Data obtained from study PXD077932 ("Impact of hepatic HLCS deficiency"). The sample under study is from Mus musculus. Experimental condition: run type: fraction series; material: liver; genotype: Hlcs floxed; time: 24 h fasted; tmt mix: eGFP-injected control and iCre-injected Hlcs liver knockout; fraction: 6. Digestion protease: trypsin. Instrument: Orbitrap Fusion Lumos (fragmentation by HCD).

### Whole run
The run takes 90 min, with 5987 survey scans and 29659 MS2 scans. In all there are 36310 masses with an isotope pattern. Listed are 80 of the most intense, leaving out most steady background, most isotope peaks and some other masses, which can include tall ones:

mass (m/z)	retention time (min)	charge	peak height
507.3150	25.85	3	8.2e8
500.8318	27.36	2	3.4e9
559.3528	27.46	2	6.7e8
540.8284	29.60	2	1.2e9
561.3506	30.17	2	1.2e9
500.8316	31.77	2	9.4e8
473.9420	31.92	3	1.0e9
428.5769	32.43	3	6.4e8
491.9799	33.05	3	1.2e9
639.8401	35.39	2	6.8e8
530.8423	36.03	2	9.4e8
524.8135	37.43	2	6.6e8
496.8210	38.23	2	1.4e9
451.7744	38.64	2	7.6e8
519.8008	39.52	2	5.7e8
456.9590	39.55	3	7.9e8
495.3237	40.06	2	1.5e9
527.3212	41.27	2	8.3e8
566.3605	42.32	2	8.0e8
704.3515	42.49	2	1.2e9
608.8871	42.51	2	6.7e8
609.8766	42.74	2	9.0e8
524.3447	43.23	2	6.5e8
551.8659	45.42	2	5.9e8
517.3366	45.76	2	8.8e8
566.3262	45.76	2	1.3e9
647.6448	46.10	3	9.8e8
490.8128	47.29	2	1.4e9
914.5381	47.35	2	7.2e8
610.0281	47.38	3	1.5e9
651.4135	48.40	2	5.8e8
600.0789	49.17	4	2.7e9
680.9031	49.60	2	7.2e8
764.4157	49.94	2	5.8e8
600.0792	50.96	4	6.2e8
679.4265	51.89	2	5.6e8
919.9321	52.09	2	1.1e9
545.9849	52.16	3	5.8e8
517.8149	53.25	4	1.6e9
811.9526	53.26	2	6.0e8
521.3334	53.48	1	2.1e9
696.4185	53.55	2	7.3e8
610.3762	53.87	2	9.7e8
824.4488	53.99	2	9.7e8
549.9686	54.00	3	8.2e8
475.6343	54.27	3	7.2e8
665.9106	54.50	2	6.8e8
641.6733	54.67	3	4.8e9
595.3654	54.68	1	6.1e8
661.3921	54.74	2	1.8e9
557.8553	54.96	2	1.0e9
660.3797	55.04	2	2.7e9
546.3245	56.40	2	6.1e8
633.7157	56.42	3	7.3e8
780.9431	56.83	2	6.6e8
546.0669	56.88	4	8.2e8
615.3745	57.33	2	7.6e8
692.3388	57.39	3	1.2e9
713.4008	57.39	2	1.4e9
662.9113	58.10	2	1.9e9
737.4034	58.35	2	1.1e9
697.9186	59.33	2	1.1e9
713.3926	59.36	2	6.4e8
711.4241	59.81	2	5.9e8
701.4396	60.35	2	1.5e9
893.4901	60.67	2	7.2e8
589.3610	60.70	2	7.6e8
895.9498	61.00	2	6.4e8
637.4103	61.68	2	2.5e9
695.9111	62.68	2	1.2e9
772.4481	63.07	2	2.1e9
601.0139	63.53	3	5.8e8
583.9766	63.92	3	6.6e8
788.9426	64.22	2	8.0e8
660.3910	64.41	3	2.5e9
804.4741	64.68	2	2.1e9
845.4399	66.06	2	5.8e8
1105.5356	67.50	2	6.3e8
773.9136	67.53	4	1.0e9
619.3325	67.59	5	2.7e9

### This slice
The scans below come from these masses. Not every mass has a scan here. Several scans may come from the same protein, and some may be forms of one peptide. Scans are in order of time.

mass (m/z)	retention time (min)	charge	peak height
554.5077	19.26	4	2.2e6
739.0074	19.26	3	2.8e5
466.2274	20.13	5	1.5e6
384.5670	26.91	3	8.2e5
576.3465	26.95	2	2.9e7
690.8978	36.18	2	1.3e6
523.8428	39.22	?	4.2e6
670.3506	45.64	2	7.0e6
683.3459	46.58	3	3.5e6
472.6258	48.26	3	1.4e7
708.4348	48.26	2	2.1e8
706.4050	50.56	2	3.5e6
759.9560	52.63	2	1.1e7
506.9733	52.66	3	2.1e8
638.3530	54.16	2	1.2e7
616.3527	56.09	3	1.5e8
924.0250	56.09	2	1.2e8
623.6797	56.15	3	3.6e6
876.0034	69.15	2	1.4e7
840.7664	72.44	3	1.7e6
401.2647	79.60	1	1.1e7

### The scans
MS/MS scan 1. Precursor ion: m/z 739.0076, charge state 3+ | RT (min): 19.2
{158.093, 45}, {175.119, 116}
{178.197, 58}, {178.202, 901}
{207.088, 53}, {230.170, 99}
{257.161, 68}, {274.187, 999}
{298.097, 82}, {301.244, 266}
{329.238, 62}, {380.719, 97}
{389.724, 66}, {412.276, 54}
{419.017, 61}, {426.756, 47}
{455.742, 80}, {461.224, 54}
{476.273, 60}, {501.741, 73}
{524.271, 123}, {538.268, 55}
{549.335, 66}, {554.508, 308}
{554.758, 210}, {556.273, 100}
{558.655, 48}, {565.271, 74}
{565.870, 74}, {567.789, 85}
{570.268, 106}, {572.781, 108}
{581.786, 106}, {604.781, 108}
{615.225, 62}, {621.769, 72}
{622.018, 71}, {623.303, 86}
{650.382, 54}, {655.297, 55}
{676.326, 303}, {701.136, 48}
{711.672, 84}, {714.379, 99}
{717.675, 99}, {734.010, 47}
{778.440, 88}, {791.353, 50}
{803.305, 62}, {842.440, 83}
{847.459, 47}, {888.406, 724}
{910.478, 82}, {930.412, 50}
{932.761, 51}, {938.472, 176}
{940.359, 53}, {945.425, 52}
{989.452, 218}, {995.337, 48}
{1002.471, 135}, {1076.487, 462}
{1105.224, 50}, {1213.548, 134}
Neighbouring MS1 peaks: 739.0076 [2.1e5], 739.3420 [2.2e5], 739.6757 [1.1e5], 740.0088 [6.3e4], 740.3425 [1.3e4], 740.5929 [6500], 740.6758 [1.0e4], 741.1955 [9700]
Suggested sequence: (tmt)-VM(ox)HTQC(cam)HSTPDSAEDVR [very strong, 99%]
Source protein: Alpha-2-HS-glycoprotein (Ahsg, P29699)
Fragment matches:
ion	m/z
y1-NH3	158.093
y1	175.119
intact tag	230.170
y2-NH3	257.161
y2	274.187
int(C(cam)H)	298.097
a1	301.244
b1	329.238
b2-CH4SO	412.276
b2	476.273
b6^2+	501.741
b3-CH4SO	549.335
b7^2+	570.268
b8-H2O^2+	604.781
int(PDSAED)	615.225
b4-CH4SO	650.382
b9-H2O^2+	655.297
y6	676.326
b4	714.379
prec-CH4SO^3+	717.675
b5-CH4SO	778.440
y7	791.353
b5	842.440
y8	888.406
b6-CH4SO	938.472
y9	989.452
b6	1002.471
y10	1076.487
y11	1213.548

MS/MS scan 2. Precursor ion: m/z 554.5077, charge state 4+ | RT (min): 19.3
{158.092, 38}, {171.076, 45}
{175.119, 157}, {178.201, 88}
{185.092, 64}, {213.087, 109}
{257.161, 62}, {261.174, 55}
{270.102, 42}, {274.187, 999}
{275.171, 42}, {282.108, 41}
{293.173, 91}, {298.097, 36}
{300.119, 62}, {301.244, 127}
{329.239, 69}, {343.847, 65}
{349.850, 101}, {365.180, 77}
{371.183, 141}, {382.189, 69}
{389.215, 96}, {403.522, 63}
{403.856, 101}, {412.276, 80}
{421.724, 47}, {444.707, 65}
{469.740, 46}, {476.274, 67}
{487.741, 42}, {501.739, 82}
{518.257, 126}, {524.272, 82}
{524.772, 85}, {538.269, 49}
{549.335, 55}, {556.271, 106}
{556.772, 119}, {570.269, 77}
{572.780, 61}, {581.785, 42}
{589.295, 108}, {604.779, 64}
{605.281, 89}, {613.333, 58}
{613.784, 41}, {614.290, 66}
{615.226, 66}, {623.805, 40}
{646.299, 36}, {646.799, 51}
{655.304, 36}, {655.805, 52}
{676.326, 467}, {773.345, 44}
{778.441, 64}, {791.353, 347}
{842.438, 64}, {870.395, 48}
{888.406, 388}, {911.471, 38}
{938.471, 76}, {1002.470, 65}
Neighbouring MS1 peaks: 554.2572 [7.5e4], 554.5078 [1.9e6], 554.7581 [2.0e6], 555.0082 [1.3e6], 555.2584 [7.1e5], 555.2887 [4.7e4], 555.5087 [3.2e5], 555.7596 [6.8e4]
Same neutral mass as scan 1, at another charge and at about the same time. Recurring here: that scan's b6, b6^2+, b7^2+, y1, y2, y6, y7 and y8.
Suggested sequence: (tmt)-VM(ox)HTQC(cam)HSTPDSAEDVR [very strong, 99%]
Source protein: Alpha-2-HS-glycoprotein (Ahsg, P29699)
Fragment matches:
ion	m/z
y1-NH3	158.092
y1	175.119
int(PD-CO)	185.092
int(PD)	213.087
y2-NH3	257.161
int(C(cam)H-CO)	270.102
y2	274.187
int(PDS-H2O)	282.108
int(C(cam)H)	298.097
int(PDS)	300.119
a1	301.244
b1	329.239
y3	389.215
b2-CH4SO	412.276
b5^2+	421.724
y8^2+	444.707
b2	476.274
b6^2+	501.739
y4	518.257
b3-CH4SO	549.335
b7^2+	570.269
y5	589.295
b8-H2O^2+	604.779
b8-H2O^2+ iso1	605.281
b3	613.333
b8^2+	613.784
int(PDSAED)	615.226
b9-H2O^2+	655.304
b9-H2O^2+ iso1	655.805
y6	676.326
y7-H2O	773.345
b5-CH4SO	778.441
y7	791.353
b5	842.438
y8-H2O	870.395
y8	888.406
b6-CH4SO	938.471
b6	1002.470

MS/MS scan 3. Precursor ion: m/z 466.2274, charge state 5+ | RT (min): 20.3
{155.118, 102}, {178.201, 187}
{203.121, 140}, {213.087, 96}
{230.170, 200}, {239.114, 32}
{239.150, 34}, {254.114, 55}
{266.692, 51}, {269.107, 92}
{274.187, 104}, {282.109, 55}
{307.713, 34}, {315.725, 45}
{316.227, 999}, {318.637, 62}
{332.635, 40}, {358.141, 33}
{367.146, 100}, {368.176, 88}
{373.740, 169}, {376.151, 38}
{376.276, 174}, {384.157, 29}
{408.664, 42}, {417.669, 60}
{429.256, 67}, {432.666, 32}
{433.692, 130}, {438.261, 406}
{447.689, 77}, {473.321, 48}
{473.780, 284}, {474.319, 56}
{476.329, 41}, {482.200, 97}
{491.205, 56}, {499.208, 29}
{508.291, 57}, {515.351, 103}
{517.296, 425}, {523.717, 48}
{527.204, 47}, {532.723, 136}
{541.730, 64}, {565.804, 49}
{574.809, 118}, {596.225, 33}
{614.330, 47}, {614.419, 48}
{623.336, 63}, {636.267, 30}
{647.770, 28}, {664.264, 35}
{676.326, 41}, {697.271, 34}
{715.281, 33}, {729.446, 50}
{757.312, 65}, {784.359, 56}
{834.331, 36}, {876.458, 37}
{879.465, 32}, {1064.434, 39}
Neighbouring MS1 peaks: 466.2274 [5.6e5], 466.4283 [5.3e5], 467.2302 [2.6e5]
Suggested sequence: VMHTQC(cam)HSTPDSAEDVRK(tmt) [very strong, 99%]
Source protein: Alpha-2-HS-glycoprotein (Ahsg, P29699)
Fragment matches:
ion	m/z
a2	203.121
int(PD)	213.087
intact tag	230.170
int(HT)	239.114
y2^2+	266.692
int(MH)	269.107
y3-NH3^2+	307.713
y3^2+	316.227
b3	368.176
y4^2+	373.740
y1	376.276
y5-H2O^2+	429.256
y5^2+	438.261
b7^2+	447.689
y6^2+	473.780
b8-H2O^2+	482.200
b8^2+	491.205
y7-H2O^2+	508.291
y2-NH3	515.351
y7^2+	517.296
int(HTQC(cam))	527.204
b9-H2O^2+	532.723
b9^2+	541.730
y8-H2O^2+	565.804
y8^2+	574.809
y9-H2O^2+	614.330
y3-NH3	614.419
y9^2+	623.336
b11^2+	647.770
y4-NH3	729.446
b6	757.312
b9-H2O	1064.434

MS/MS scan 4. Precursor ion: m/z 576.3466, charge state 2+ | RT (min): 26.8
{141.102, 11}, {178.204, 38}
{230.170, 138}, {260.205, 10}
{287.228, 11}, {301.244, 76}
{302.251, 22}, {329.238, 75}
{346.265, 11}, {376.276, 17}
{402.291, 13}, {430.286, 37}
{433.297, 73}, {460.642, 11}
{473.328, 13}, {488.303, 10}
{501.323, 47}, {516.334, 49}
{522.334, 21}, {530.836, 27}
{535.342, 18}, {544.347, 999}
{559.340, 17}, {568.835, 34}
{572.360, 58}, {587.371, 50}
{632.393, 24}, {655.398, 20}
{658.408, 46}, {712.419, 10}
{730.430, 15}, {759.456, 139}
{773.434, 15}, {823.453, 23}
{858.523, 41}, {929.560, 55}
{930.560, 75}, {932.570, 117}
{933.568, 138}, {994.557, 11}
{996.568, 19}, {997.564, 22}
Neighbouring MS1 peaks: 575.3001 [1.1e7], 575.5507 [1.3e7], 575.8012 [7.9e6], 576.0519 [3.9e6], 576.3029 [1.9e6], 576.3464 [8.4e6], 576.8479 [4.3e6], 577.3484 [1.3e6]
Suggested sequence: (tmt)-VTAAM(ox)GK(tmt) [very strong, 99%]
Source protein: Large ribosomal subunit protein eL27 (Rpl27, P61358)
Fragment matches:
ion	m/z
intact tag	230.170
a1	301.244
b1	329.238
y1	376.276
a2	402.291
b2	430.286
y2	433.297
a3	473.328
b3	501.323
y3-CH4SO	516.334
prec-CH4SO^2+	544.347
b4	572.360
y4-CH4SO	587.371
b5-CH4SO	655.398
y5-CH4SO	658.408
b6-CH4SO	712.419
y6-CH4SO	759.456
y6	823.453

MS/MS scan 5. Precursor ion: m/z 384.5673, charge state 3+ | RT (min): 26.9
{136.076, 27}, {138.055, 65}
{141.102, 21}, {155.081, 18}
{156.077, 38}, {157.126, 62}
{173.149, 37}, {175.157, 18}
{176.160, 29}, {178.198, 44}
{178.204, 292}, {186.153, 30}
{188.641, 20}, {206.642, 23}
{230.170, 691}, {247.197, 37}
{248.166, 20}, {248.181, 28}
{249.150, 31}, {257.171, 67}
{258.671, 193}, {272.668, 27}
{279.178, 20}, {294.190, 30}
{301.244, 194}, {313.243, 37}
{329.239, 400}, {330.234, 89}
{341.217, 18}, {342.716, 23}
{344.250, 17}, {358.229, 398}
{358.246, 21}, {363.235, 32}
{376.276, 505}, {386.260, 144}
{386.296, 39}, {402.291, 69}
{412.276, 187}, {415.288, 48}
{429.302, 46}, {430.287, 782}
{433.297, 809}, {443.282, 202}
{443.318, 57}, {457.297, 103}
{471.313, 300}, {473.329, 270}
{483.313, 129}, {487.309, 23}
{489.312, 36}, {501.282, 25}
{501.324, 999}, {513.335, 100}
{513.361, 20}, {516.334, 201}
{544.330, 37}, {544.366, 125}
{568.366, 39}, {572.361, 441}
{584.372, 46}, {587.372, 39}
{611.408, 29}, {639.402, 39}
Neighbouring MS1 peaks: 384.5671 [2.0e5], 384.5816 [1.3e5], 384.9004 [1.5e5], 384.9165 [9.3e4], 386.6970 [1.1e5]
Same neutral mass as scan 4, at another charge and at about the same time. Recurring here: scan 4's b1, b2, b3, b4, y1 and y2.
Suggested sequence: (tmt)-VTAAM(ox)GK(tmt) [very strong, 98%]
Source protein: Large ribosomal subunit protein eL27 (Rpl27, P61358)
Fragment matches:
ion	m/z
y1^2+	188.641
intact tag	230.170
a1	301.244
b1	329.239
prec-CH4SO^3+	363.235
y1	376.276
a2	402.291
b2-H2O	412.276
y2-H2O	415.288
b2	430.287
y2	433.297
a3	473.329
b3-H2O	483.313
b3	501.324
y3-CH4SO	516.334
a4	544.366
b4	572.361
y4-CH4SO	587.372

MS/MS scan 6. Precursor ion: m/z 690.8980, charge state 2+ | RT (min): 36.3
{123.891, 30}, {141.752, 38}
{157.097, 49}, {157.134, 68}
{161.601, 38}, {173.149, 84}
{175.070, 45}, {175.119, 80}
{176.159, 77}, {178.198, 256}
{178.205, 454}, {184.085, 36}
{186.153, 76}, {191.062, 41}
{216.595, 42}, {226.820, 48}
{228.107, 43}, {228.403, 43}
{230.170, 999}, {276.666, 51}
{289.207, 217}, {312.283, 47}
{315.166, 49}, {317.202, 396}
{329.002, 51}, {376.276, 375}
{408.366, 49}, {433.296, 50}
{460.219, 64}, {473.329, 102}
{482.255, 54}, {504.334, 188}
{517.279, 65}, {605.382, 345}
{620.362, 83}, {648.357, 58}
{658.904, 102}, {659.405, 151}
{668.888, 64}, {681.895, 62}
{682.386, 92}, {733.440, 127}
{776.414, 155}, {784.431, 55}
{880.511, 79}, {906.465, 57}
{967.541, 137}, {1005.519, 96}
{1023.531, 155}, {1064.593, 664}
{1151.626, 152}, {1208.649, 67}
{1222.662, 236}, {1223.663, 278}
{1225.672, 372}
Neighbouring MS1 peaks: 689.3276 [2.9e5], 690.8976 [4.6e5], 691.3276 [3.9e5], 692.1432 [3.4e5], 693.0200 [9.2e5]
Suggested sequence: (tmt)-SPSFQTQK(tmt) [very strong, 99%]
Source protein: WAS/WASL-interacting protein family member 3 (Wipf3, P0C7L0)
Fragment matches:
ion	m/z
intact tag	230.170
a1	289.207
b1	317.202
y1	376.276
int(PSFQ)	460.219
y2	504.334
y3	605.382
a4	620.362
b4	648.357
prec-H2O^2+	681.895
prec-NH3^2+	682.386
y4	733.440
b5	776.414
y5	880.511
y6	967.541
b7	1005.519
y7	1064.593

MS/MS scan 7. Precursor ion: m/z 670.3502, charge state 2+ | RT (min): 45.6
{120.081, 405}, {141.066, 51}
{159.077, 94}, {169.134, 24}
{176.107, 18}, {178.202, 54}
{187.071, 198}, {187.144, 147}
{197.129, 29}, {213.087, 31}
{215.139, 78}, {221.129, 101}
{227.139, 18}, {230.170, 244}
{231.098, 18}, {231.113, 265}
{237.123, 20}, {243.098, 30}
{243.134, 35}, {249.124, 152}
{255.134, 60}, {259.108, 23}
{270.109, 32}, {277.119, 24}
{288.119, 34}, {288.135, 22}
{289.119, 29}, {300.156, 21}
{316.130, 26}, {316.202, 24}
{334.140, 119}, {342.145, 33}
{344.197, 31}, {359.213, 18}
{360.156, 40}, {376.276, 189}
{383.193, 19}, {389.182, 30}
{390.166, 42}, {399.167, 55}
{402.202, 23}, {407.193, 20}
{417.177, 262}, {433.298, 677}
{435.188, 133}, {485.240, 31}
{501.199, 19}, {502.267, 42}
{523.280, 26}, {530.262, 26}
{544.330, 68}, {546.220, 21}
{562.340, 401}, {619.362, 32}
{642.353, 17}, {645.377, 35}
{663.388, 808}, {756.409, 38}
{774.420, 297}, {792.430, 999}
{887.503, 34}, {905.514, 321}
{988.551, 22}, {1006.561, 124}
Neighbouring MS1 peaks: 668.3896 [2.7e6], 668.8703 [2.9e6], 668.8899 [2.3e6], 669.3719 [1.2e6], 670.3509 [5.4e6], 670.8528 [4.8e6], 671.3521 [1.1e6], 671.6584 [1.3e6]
Suggested sequence: GEFTIETEGK(tmt) [very strong, 99%]
Source protein: Glycine--tRNA ligase (Gars1, Q9CZD3)
Fragment matches:
ion	m/z
immonium F	120.081
a2	159.077
b2	187.071
int(TI-CO)	187.144
int(TI-H2O)	197.129
int(ET-H2O)	213.087
int(TI)	215.139
int(FT-CO)	221.129
intact tag	230.170
int(ET)	231.098
int(FT-H2O)	231.113
int(IE)	243.134
int(FT)	249.124
int(EF-H2O)	259.108
int(TEG-H2O)	270.109
int(EF)	277.119
int(TEG)	288.119
b3-H2O	316.130
b3	334.140
y1	376.276
a4	407.193
b4-H2O	417.177
y2	433.298
b4	435.188
b5-H2O	530.262
y3-H2O	544.330
y3	562.340
y4-H2O	645.377
y4	663.388
y5-H2O	774.420
y5	792.430
y6-H2O	887.503
y6	905.514
y7-H2O	988.551
y7	1006.561

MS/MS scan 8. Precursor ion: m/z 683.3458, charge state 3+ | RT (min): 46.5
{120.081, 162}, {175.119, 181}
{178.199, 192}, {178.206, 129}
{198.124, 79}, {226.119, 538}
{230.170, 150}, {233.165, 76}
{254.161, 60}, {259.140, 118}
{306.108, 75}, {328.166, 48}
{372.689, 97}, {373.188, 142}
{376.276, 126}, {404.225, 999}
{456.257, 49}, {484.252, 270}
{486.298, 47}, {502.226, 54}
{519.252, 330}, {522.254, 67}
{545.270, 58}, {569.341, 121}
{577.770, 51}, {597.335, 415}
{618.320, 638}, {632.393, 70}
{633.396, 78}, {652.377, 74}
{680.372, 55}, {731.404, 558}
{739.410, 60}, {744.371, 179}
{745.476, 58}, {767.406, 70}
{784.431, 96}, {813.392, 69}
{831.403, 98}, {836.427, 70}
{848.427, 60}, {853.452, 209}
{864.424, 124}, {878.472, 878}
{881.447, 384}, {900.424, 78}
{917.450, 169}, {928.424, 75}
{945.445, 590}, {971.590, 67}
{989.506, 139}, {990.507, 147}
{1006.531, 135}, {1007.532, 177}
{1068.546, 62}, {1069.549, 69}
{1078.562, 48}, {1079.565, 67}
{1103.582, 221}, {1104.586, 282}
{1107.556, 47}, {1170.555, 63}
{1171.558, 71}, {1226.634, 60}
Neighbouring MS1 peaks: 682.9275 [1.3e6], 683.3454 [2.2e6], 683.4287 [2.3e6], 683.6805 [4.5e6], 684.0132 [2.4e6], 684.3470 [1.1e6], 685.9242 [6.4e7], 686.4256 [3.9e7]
Suggested sequence: RPTELM(ox)SNPQFIVDGATR [very strong, 99%]
Source protein: Calpain-1 catalytic subunit (Capn1, O35350)
Fragment matches:
ion	m/z
immonium F	120.081
y1	175.119
int(PQ-CO)	198.124
int(PQ)	226.119
b2	254.161
y2-NH3	259.140
b6^2+	372.689
int(PQF)	373.188
y4	404.225
a4	456.257
b4	484.252
y5-NH3	502.226
y5	519.252
a5	569.341
b5	597.335
y6	618.320
b6-CH4SO	680.372
y7	731.404
b6	744.371
b7-CH4SO	767.406
b7-H2O	813.392
b7	831.403
y8	878.472
b8-CH4SO	881.447
a8	917.450
b8-NH3	928.424
b8	945.445
y9-NH3	989.506
y9-NH3 iso1	990.507
y9	1006.531
y10	1103.582
y10 iso1	1104.586
b10	1170.555
b10 iso1	1171.558

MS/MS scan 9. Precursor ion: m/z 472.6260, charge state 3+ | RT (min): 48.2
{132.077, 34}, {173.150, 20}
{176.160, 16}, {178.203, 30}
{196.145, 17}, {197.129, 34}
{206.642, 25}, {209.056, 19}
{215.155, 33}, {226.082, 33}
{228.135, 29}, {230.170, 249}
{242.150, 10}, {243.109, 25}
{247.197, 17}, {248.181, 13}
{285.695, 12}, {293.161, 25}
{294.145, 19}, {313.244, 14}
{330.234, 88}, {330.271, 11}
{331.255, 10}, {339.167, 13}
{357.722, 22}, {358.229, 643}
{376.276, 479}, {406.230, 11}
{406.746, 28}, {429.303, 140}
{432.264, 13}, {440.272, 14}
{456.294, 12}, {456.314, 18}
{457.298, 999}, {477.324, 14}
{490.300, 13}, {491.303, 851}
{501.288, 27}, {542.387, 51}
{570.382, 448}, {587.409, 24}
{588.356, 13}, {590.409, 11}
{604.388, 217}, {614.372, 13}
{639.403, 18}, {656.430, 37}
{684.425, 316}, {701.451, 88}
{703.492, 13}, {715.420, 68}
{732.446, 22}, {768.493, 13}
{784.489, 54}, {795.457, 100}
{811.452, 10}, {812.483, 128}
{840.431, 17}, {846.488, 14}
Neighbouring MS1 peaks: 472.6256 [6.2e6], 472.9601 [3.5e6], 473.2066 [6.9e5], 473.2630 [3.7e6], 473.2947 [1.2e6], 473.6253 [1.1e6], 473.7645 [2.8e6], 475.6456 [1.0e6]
Suggested sequence: (tmt)-QVLNQIDK(tmt) [very strong, 99%]
Source protein: Alpha-2-HS-glycoprotein (Ahsg, P29699)
Fragment matches:
ion	m/z
int(LN)	228.135
intact tag	230.170
int(QI)	242.150
int(NQ)	243.109
a1	330.234
y4-H2O^2+	357.722
b1	358.229
y1	376.276
a2	429.303
b2-NH3	440.272
b2	457.298
y2	491.303
a3	542.387
b3	570.382
y3	604.388
a4	656.430
b4	684.425
y4-NH3	715.420
y4	732.446
a5	784.489
b5-NH3	795.457
b5	812.483
y5	846.488

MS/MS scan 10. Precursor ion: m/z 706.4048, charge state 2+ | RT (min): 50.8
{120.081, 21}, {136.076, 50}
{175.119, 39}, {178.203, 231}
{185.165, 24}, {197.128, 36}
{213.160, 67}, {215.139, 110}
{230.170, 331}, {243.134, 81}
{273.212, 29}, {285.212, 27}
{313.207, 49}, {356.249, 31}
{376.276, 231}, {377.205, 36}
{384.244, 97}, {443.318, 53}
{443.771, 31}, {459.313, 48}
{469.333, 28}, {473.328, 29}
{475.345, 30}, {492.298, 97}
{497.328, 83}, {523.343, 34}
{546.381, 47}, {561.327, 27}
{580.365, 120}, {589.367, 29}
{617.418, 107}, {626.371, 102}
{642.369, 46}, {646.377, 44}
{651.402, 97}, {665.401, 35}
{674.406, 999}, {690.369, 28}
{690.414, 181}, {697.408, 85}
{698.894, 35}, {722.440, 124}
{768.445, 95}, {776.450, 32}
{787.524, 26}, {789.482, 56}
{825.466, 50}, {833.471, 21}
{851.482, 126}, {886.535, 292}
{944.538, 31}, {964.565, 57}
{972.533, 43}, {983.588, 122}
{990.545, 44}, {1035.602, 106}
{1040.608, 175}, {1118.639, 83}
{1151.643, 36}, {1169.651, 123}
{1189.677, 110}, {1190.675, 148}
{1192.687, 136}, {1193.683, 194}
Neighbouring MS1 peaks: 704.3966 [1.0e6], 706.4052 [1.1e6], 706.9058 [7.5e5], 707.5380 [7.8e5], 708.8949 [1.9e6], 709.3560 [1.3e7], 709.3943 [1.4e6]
Suggested sequence: (tmt)-M(ox)AIEAAGFK(tmt) [very strong, 99%]
Source protein: Calpain-1 catalytic subunit (Capn1, O35350)
Fragment matches:
ion	m/z
immonium F	120.081
intact tag	230.170
y1	376.276
b1	377.205
b2-CH4SO	384.244
b3-CH4SO	497.328
y2	523.343
b3	561.327
y3	580.365
b4-CH4SO	626.371
y4	651.402
prec-CH4SO^2+	674.406
b4	690.369
b5-CH4SO	697.408
y5	722.440
b6-CH4SO	768.445
b7-CH4SO	825.466
y6-H2O	833.471
y6	851.482
y7	964.565
b8-CH4SO	972.533
y8	1035.602

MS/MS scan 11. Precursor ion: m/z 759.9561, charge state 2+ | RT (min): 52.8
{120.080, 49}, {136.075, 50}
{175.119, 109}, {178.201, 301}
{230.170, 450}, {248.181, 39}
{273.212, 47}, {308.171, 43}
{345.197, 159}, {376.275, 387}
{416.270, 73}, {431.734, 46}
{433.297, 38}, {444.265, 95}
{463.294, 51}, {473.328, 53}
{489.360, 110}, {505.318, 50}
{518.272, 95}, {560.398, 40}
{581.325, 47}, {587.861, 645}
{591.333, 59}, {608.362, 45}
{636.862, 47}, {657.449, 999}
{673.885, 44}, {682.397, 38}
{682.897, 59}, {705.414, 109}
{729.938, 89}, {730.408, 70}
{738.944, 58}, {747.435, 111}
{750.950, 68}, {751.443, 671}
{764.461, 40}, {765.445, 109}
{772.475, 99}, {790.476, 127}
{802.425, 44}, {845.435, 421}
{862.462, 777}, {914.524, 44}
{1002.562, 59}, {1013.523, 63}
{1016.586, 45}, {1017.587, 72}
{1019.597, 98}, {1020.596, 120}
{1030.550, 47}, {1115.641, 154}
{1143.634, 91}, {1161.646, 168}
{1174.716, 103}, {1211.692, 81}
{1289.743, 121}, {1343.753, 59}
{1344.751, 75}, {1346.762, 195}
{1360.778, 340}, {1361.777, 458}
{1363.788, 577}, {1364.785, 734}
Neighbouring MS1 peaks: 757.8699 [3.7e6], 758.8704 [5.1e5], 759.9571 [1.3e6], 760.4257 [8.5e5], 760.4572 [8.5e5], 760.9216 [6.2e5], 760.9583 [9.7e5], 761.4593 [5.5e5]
Suggested sequence: (tmt)-DVFRDPALK(tmt) [very strong, 99%]
Source protein: Large ribosomal subunit protein eL27 (Rpl27, P61358)
Fragment matches:
ion	m/z
immonium F	120.080
intact tag	230.170
b1	345.197
y1	376.275
a2	416.270
b5^2+	431.734
b2	444.265
y2	489.360
int(VFRD)	518.272
y3	560.398
y8^2+	587.861
b3	591.333
y4	657.449
b4-NH3	730.408
b4	747.435
prec-H2O^2+	750.950
prec-NH3^2+	751.443
y5	772.475
b5-NH3	845.435
b5	862.462
a7	1002.562
b7-NH3	1013.523
b7	1030.550
a8	1115.641
b8	1143.634
y8	1174.716

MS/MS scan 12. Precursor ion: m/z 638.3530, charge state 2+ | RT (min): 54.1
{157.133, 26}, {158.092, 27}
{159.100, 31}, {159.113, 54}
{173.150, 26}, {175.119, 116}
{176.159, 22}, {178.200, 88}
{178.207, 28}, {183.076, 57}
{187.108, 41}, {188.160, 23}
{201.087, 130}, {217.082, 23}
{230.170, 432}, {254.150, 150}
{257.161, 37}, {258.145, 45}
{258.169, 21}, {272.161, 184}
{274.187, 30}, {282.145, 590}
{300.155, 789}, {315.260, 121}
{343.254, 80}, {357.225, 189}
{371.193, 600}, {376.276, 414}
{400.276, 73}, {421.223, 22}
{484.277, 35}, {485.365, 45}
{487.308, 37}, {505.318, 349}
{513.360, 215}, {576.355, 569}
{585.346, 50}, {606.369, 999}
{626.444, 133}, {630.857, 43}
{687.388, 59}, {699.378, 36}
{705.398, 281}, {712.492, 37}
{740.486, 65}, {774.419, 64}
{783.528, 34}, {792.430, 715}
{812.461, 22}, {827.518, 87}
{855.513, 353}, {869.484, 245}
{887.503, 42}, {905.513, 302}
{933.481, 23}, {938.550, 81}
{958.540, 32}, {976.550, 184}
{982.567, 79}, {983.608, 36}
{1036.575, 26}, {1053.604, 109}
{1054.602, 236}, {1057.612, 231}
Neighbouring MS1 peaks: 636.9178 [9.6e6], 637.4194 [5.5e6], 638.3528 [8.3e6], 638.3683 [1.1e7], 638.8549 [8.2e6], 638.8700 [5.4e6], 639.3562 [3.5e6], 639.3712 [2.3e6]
Suggested sequence: (ac)-ASVALSEAEK(tmt) [very strong, 99%]
Source protein: Exosome complex exonuclease RRP42 (Exosc7, Q9D0M0)
Fragment matches:
ion	m/z
int(SV-CO)	159.113
b2-H2O	183.076
int(SV)	187.108
b2	201.087
int(SE)	217.082
intact tag	230.170
int(SVA)	258.145
a3	272.161
b3-H2O	282.145
b3	300.155
b4	371.193
y1	376.276
b5	484.277
y2-H2O	487.308
y2	505.318
y3	576.355
y4-H2O	687.388
y4	705.398
y5-H2O	774.419
y5	792.430
y6-H2O	887.503
y6	905.513
y7-H2O	958.540
y7	976.550
y8-H2O	1057.612
Another precursor seems to contribute: (tmt)-IGLINDM(ox)VR, charge 2, m/z 638.37; its peaks: y1 175.119, y2 274.187, b2 400.276, y3 421.223, b3 513.360, b4 626.444, b5 740.486, b6 855.513, y8 933.481

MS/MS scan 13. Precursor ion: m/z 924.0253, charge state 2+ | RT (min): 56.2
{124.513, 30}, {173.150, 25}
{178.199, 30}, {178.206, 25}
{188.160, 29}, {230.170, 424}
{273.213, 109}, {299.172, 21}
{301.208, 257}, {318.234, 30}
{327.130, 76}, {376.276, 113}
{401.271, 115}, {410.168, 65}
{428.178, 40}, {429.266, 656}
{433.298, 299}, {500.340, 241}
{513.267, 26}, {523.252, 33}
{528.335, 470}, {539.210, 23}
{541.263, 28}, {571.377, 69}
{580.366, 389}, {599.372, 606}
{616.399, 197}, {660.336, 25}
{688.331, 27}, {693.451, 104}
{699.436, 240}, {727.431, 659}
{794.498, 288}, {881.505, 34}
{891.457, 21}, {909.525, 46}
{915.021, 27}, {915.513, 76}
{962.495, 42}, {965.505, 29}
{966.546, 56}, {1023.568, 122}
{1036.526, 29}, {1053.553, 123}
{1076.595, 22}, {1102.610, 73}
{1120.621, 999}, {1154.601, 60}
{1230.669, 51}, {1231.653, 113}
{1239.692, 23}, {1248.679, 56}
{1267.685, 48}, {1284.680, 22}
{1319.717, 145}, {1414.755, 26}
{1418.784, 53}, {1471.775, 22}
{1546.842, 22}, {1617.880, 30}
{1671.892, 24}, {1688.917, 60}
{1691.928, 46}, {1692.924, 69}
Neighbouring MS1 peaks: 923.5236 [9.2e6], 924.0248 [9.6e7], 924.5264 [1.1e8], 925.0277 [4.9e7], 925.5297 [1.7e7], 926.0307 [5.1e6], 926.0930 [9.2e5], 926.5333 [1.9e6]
Suggested sequence: (tmt)-AQVAQPGGDTIFGK(tmt) [very strong, 99%]
Source protein: Adenosine 5'-monophosphoramidase HINT1 (Hint1, P70349)
Fragment matches:
ion	m/z
intact tag	230.170
a1	273.213
int(QVA)	299.172
b1	301.208
int(PGGD)	327.130
y1	376.276
a2	401.271
int(PGGDT)	428.178
b2	429.266
y2	433.298
a3	500.340
b3	528.335
int(PGGDTI)	541.263
a4	571.377
y3	580.366
b4	599.372
y4	693.451
a5	699.436
b5	727.431
y5	794.498
b7	881.505
y6	909.525
prec-H2O^2+	915.021
prec-NH3^2+	915.513
y7	966.546
y8	1023.568
b9-NH3	1036.526
b9	1053.553
y9-H2O	1102.610
y9	1120.621
b10	1154.601
y10-H2O	1230.669
y10-NH3	1231.653
a11	1239.692
y10	1248.679
b11	1267.685
y11	1319.717
b12	1414.755
y12	1418.784
b13	1471.775
y13	1546.842

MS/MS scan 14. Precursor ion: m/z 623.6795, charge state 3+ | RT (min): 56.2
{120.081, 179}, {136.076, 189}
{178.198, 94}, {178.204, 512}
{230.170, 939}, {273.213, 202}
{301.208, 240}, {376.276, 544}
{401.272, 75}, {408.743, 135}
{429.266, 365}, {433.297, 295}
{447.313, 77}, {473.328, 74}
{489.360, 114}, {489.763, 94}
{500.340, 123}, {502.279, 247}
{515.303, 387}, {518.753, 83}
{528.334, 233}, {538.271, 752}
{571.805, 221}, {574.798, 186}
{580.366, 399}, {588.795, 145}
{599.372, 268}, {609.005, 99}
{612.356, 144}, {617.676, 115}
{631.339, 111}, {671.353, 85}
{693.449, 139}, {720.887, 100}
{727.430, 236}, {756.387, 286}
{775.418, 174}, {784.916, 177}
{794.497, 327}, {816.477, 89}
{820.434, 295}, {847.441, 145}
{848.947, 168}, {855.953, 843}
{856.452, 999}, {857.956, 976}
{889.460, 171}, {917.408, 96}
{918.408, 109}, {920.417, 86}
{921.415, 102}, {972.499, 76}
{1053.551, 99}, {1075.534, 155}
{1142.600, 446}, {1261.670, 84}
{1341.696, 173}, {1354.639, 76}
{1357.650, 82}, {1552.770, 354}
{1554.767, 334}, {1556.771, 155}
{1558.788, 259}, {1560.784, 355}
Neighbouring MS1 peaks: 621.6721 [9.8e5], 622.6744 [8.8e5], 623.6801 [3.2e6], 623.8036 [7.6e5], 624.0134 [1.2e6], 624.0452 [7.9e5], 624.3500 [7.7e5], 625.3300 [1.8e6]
Relative to scan 13, the neutral mass is about 21.98 Da heavier. Recurring here: scan 13's b3, b4, b5, y1, y2, y3, y4 and y5. Shifted by that mass: scan 13's b9 to 1075.534, y9 to 1142.600, y11 to 1341.696.
Suggested sequence: (tmt)-AQVAQPGGDTIFGK(tmt) + a sodium ion in place of a proton (+21.982 Da) (site open) [strong, 90%]
Source protein: Adenosine 5'-monophosphoramidase HINT1 (Hint1, P70349)
Fragment matches:
ion	m/z
immonium F	120.081
intact tag	230.170
a1	273.213
b1	301.208
y1	376.276
a2	401.272
b2	429.266
y2	433.297
a3	500.340
b3	528.334
y9^2+	571.805
y3	580.366
b4	599.372
prec-H2O^3+	617.676
y11^2+	671.353
y4	693.449
y12^2+	720.887
b5	727.430
y13^2+	784.916
y5	794.497
b9	1075.534
y9	1142.600
y11	1341.696

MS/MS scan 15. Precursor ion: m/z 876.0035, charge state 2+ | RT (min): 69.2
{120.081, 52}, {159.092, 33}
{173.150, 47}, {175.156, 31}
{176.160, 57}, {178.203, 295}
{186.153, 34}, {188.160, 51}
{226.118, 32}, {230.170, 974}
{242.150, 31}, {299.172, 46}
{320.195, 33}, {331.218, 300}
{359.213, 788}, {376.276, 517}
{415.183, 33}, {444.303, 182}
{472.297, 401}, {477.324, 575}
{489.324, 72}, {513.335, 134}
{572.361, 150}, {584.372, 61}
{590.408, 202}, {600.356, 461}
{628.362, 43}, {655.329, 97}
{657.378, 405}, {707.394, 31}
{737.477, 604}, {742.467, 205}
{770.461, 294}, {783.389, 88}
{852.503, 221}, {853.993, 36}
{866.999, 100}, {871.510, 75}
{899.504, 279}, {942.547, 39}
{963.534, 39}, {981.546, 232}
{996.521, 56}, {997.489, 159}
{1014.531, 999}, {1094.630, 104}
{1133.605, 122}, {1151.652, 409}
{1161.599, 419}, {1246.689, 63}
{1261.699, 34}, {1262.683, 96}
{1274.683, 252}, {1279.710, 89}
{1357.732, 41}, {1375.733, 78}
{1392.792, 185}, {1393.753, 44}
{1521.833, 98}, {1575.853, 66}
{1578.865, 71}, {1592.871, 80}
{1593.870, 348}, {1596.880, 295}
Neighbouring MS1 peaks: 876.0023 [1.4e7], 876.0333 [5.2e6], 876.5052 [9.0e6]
Suggested sequence: (tmt)-ELQGLEDFITK(tmt) [very strong, 99%]
Source protein: Cytochrome P450 2A4 (Cyp2a4, P15392) (or a close relative)
Fragment matches:
ion	m/z
immonium F	120.081
intact tag	230.170
int(LQ)	242.150
int(LQG)	299.172
a1	331.218
b1	359.213
y1	376.276
int(GLED)	415.183
a2	444.303
b2	472.297
y2	477.324
a3	572.361
y3	590.408
b3	600.356
b4	657.378
y4	737.477
a5	742.467
b5	770.461
y5	852.503
prec-H2O^2+	866.999
a6	871.510
b6	899.504
y6-H2O	963.534
y6	981.546
b7-H2O	996.521
b7	1014.531
y7	1094.630
a8	1133.605
y8	1151.652
b8	1161.599
a9	1246.689
y9-H2O	1261.699
y9-NH3	1262.683
b9	1274.683
y9	1279.710
b10-H2O	1357.732
b10	1375.733
y10	1392.792

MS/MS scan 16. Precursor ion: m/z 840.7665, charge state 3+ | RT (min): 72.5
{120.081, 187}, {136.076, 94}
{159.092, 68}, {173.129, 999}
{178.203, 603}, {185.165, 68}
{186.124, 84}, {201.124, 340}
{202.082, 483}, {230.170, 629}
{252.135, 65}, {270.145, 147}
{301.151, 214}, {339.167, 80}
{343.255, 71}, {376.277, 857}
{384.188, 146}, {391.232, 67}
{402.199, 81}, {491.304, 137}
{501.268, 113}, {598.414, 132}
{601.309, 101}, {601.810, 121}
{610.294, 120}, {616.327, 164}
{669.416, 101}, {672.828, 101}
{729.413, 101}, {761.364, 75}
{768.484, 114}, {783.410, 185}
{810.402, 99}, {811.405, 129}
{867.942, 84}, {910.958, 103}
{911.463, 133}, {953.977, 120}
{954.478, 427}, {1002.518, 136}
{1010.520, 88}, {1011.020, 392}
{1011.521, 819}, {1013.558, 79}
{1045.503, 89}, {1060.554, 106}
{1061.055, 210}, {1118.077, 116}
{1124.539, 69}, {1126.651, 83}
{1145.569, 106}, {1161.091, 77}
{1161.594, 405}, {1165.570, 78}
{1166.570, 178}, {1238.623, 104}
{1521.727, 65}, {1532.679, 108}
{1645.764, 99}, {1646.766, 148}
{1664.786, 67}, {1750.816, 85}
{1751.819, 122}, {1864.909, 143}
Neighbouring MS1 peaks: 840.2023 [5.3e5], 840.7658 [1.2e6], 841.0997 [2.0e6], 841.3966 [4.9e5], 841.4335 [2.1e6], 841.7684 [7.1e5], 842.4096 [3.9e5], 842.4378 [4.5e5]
Suggested sequence: TVSNVISSIVFGDRFDYEDK(tmt) [very strong, 99%]
Source protein: Cytochrome P450 2A4 (Cyp2a4, P15392) (or a close relative)
Fragment matches:
ion	m/z
immonium F	120.081
immonium Y	136.076
a2	173.129
b2	201.124
intact tag	230.170
b3-H2O	270.145
int(VSN)	301.151
y1	376.277
b4-H2O	384.188
b4	402.199
y2	491.304
b5	501.268
y7^2+	601.309
y7^2+ iso1	601.810
y4	783.410
y11^2+	810.402
y14^2+	953.977
y15^2+	1010.520
y6	1045.503

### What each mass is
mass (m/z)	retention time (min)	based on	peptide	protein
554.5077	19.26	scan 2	(tmt)-VM(ox)HTQC(cam)HSTPDSAEDVR	Ahsg
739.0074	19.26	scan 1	(tmt)-VM(ox)HTQC(cam)HSTPDSAEDVR	Ahsg
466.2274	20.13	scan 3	VMHTQC(cam)HSTPDSAEDVRK(tmt)	Ahsg
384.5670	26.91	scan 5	(tmt)-VTAAM(ox)GK(tmt)	Rpl27
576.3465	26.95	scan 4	(tmt)-VTAAM(ox)GK(tmt)	Rpl27
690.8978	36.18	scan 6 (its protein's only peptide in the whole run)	(tmt)-SPSFQTQK(tmt)	Wipf3 (rests on one peptide)
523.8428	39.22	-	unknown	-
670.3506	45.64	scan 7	GEFTIETEGK(tmt)	Gars1
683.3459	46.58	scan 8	RPTELM(ox)SNPQFIVDGATR	Capn1
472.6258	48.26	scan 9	(tmt)-QVLNQIDK(tmt)	Ahsg
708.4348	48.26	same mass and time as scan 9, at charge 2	(tmt)-QVLNQIDK(tmt)	Ahsg
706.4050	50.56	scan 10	(tmt)-M(ox)AIEAAGFK(tmt)	Capn1
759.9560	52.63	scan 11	(tmt)-DVFRDPALK(tmt)	Rpl27
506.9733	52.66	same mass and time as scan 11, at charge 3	(tmt)-DVFRDPALK(tmt)	Rpl27
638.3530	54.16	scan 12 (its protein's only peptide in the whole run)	(ac)-ASVALSEAEK(tmt)	Exosc7 (rests on one peptide)
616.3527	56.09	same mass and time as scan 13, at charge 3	(tmt)-AQVAQPGGDTIFGK(tmt)	Hint1
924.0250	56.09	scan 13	(tmt)-AQVAQPGGDTIFGK(tmt)	Hint1
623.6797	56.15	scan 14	(tmt)-AQVAQPGGDTIFGK(tmt) and a sodium ion in place of a proton (+21.982 Da), position not fixed by the fragments	Hint1
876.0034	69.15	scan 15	(tmt)-ELQGLEDFITK(tmt)	Cyp2a4 (or a close relative)
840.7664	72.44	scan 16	TVSNVISSIVFGDRFDYEDK(tmt)	Cyp2a4 (or a close relative)
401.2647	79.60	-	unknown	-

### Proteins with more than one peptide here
- Scans 1, 2, 3 and 9: 3 peptides of Alpha-2-HS-glycoprotein (Ahsg, P29699). These scans cover residues 58-65 and 127-144 of its 345 residues.
- Scans 4, 5 and 11: 2 peptides of Large ribosomal subunit protein eL27 (Rpl27, P61358). These scans cover residues 53-59 and 99-107 of its 136 residues.
- Scans 8 and 10: 2 peptides of Calpain-1 catalytic subunit (Capn1, O35350). These scans cover residues 87-104 and 641-649 of its 713 residues.
- Scans 15 and 16: 2 peptides of Cytochrome P450 2A4 (Cyp2a4, P15392). These scans cover residues 177-196 and 240-250 of its 494 residues. Each could also come from a close relative.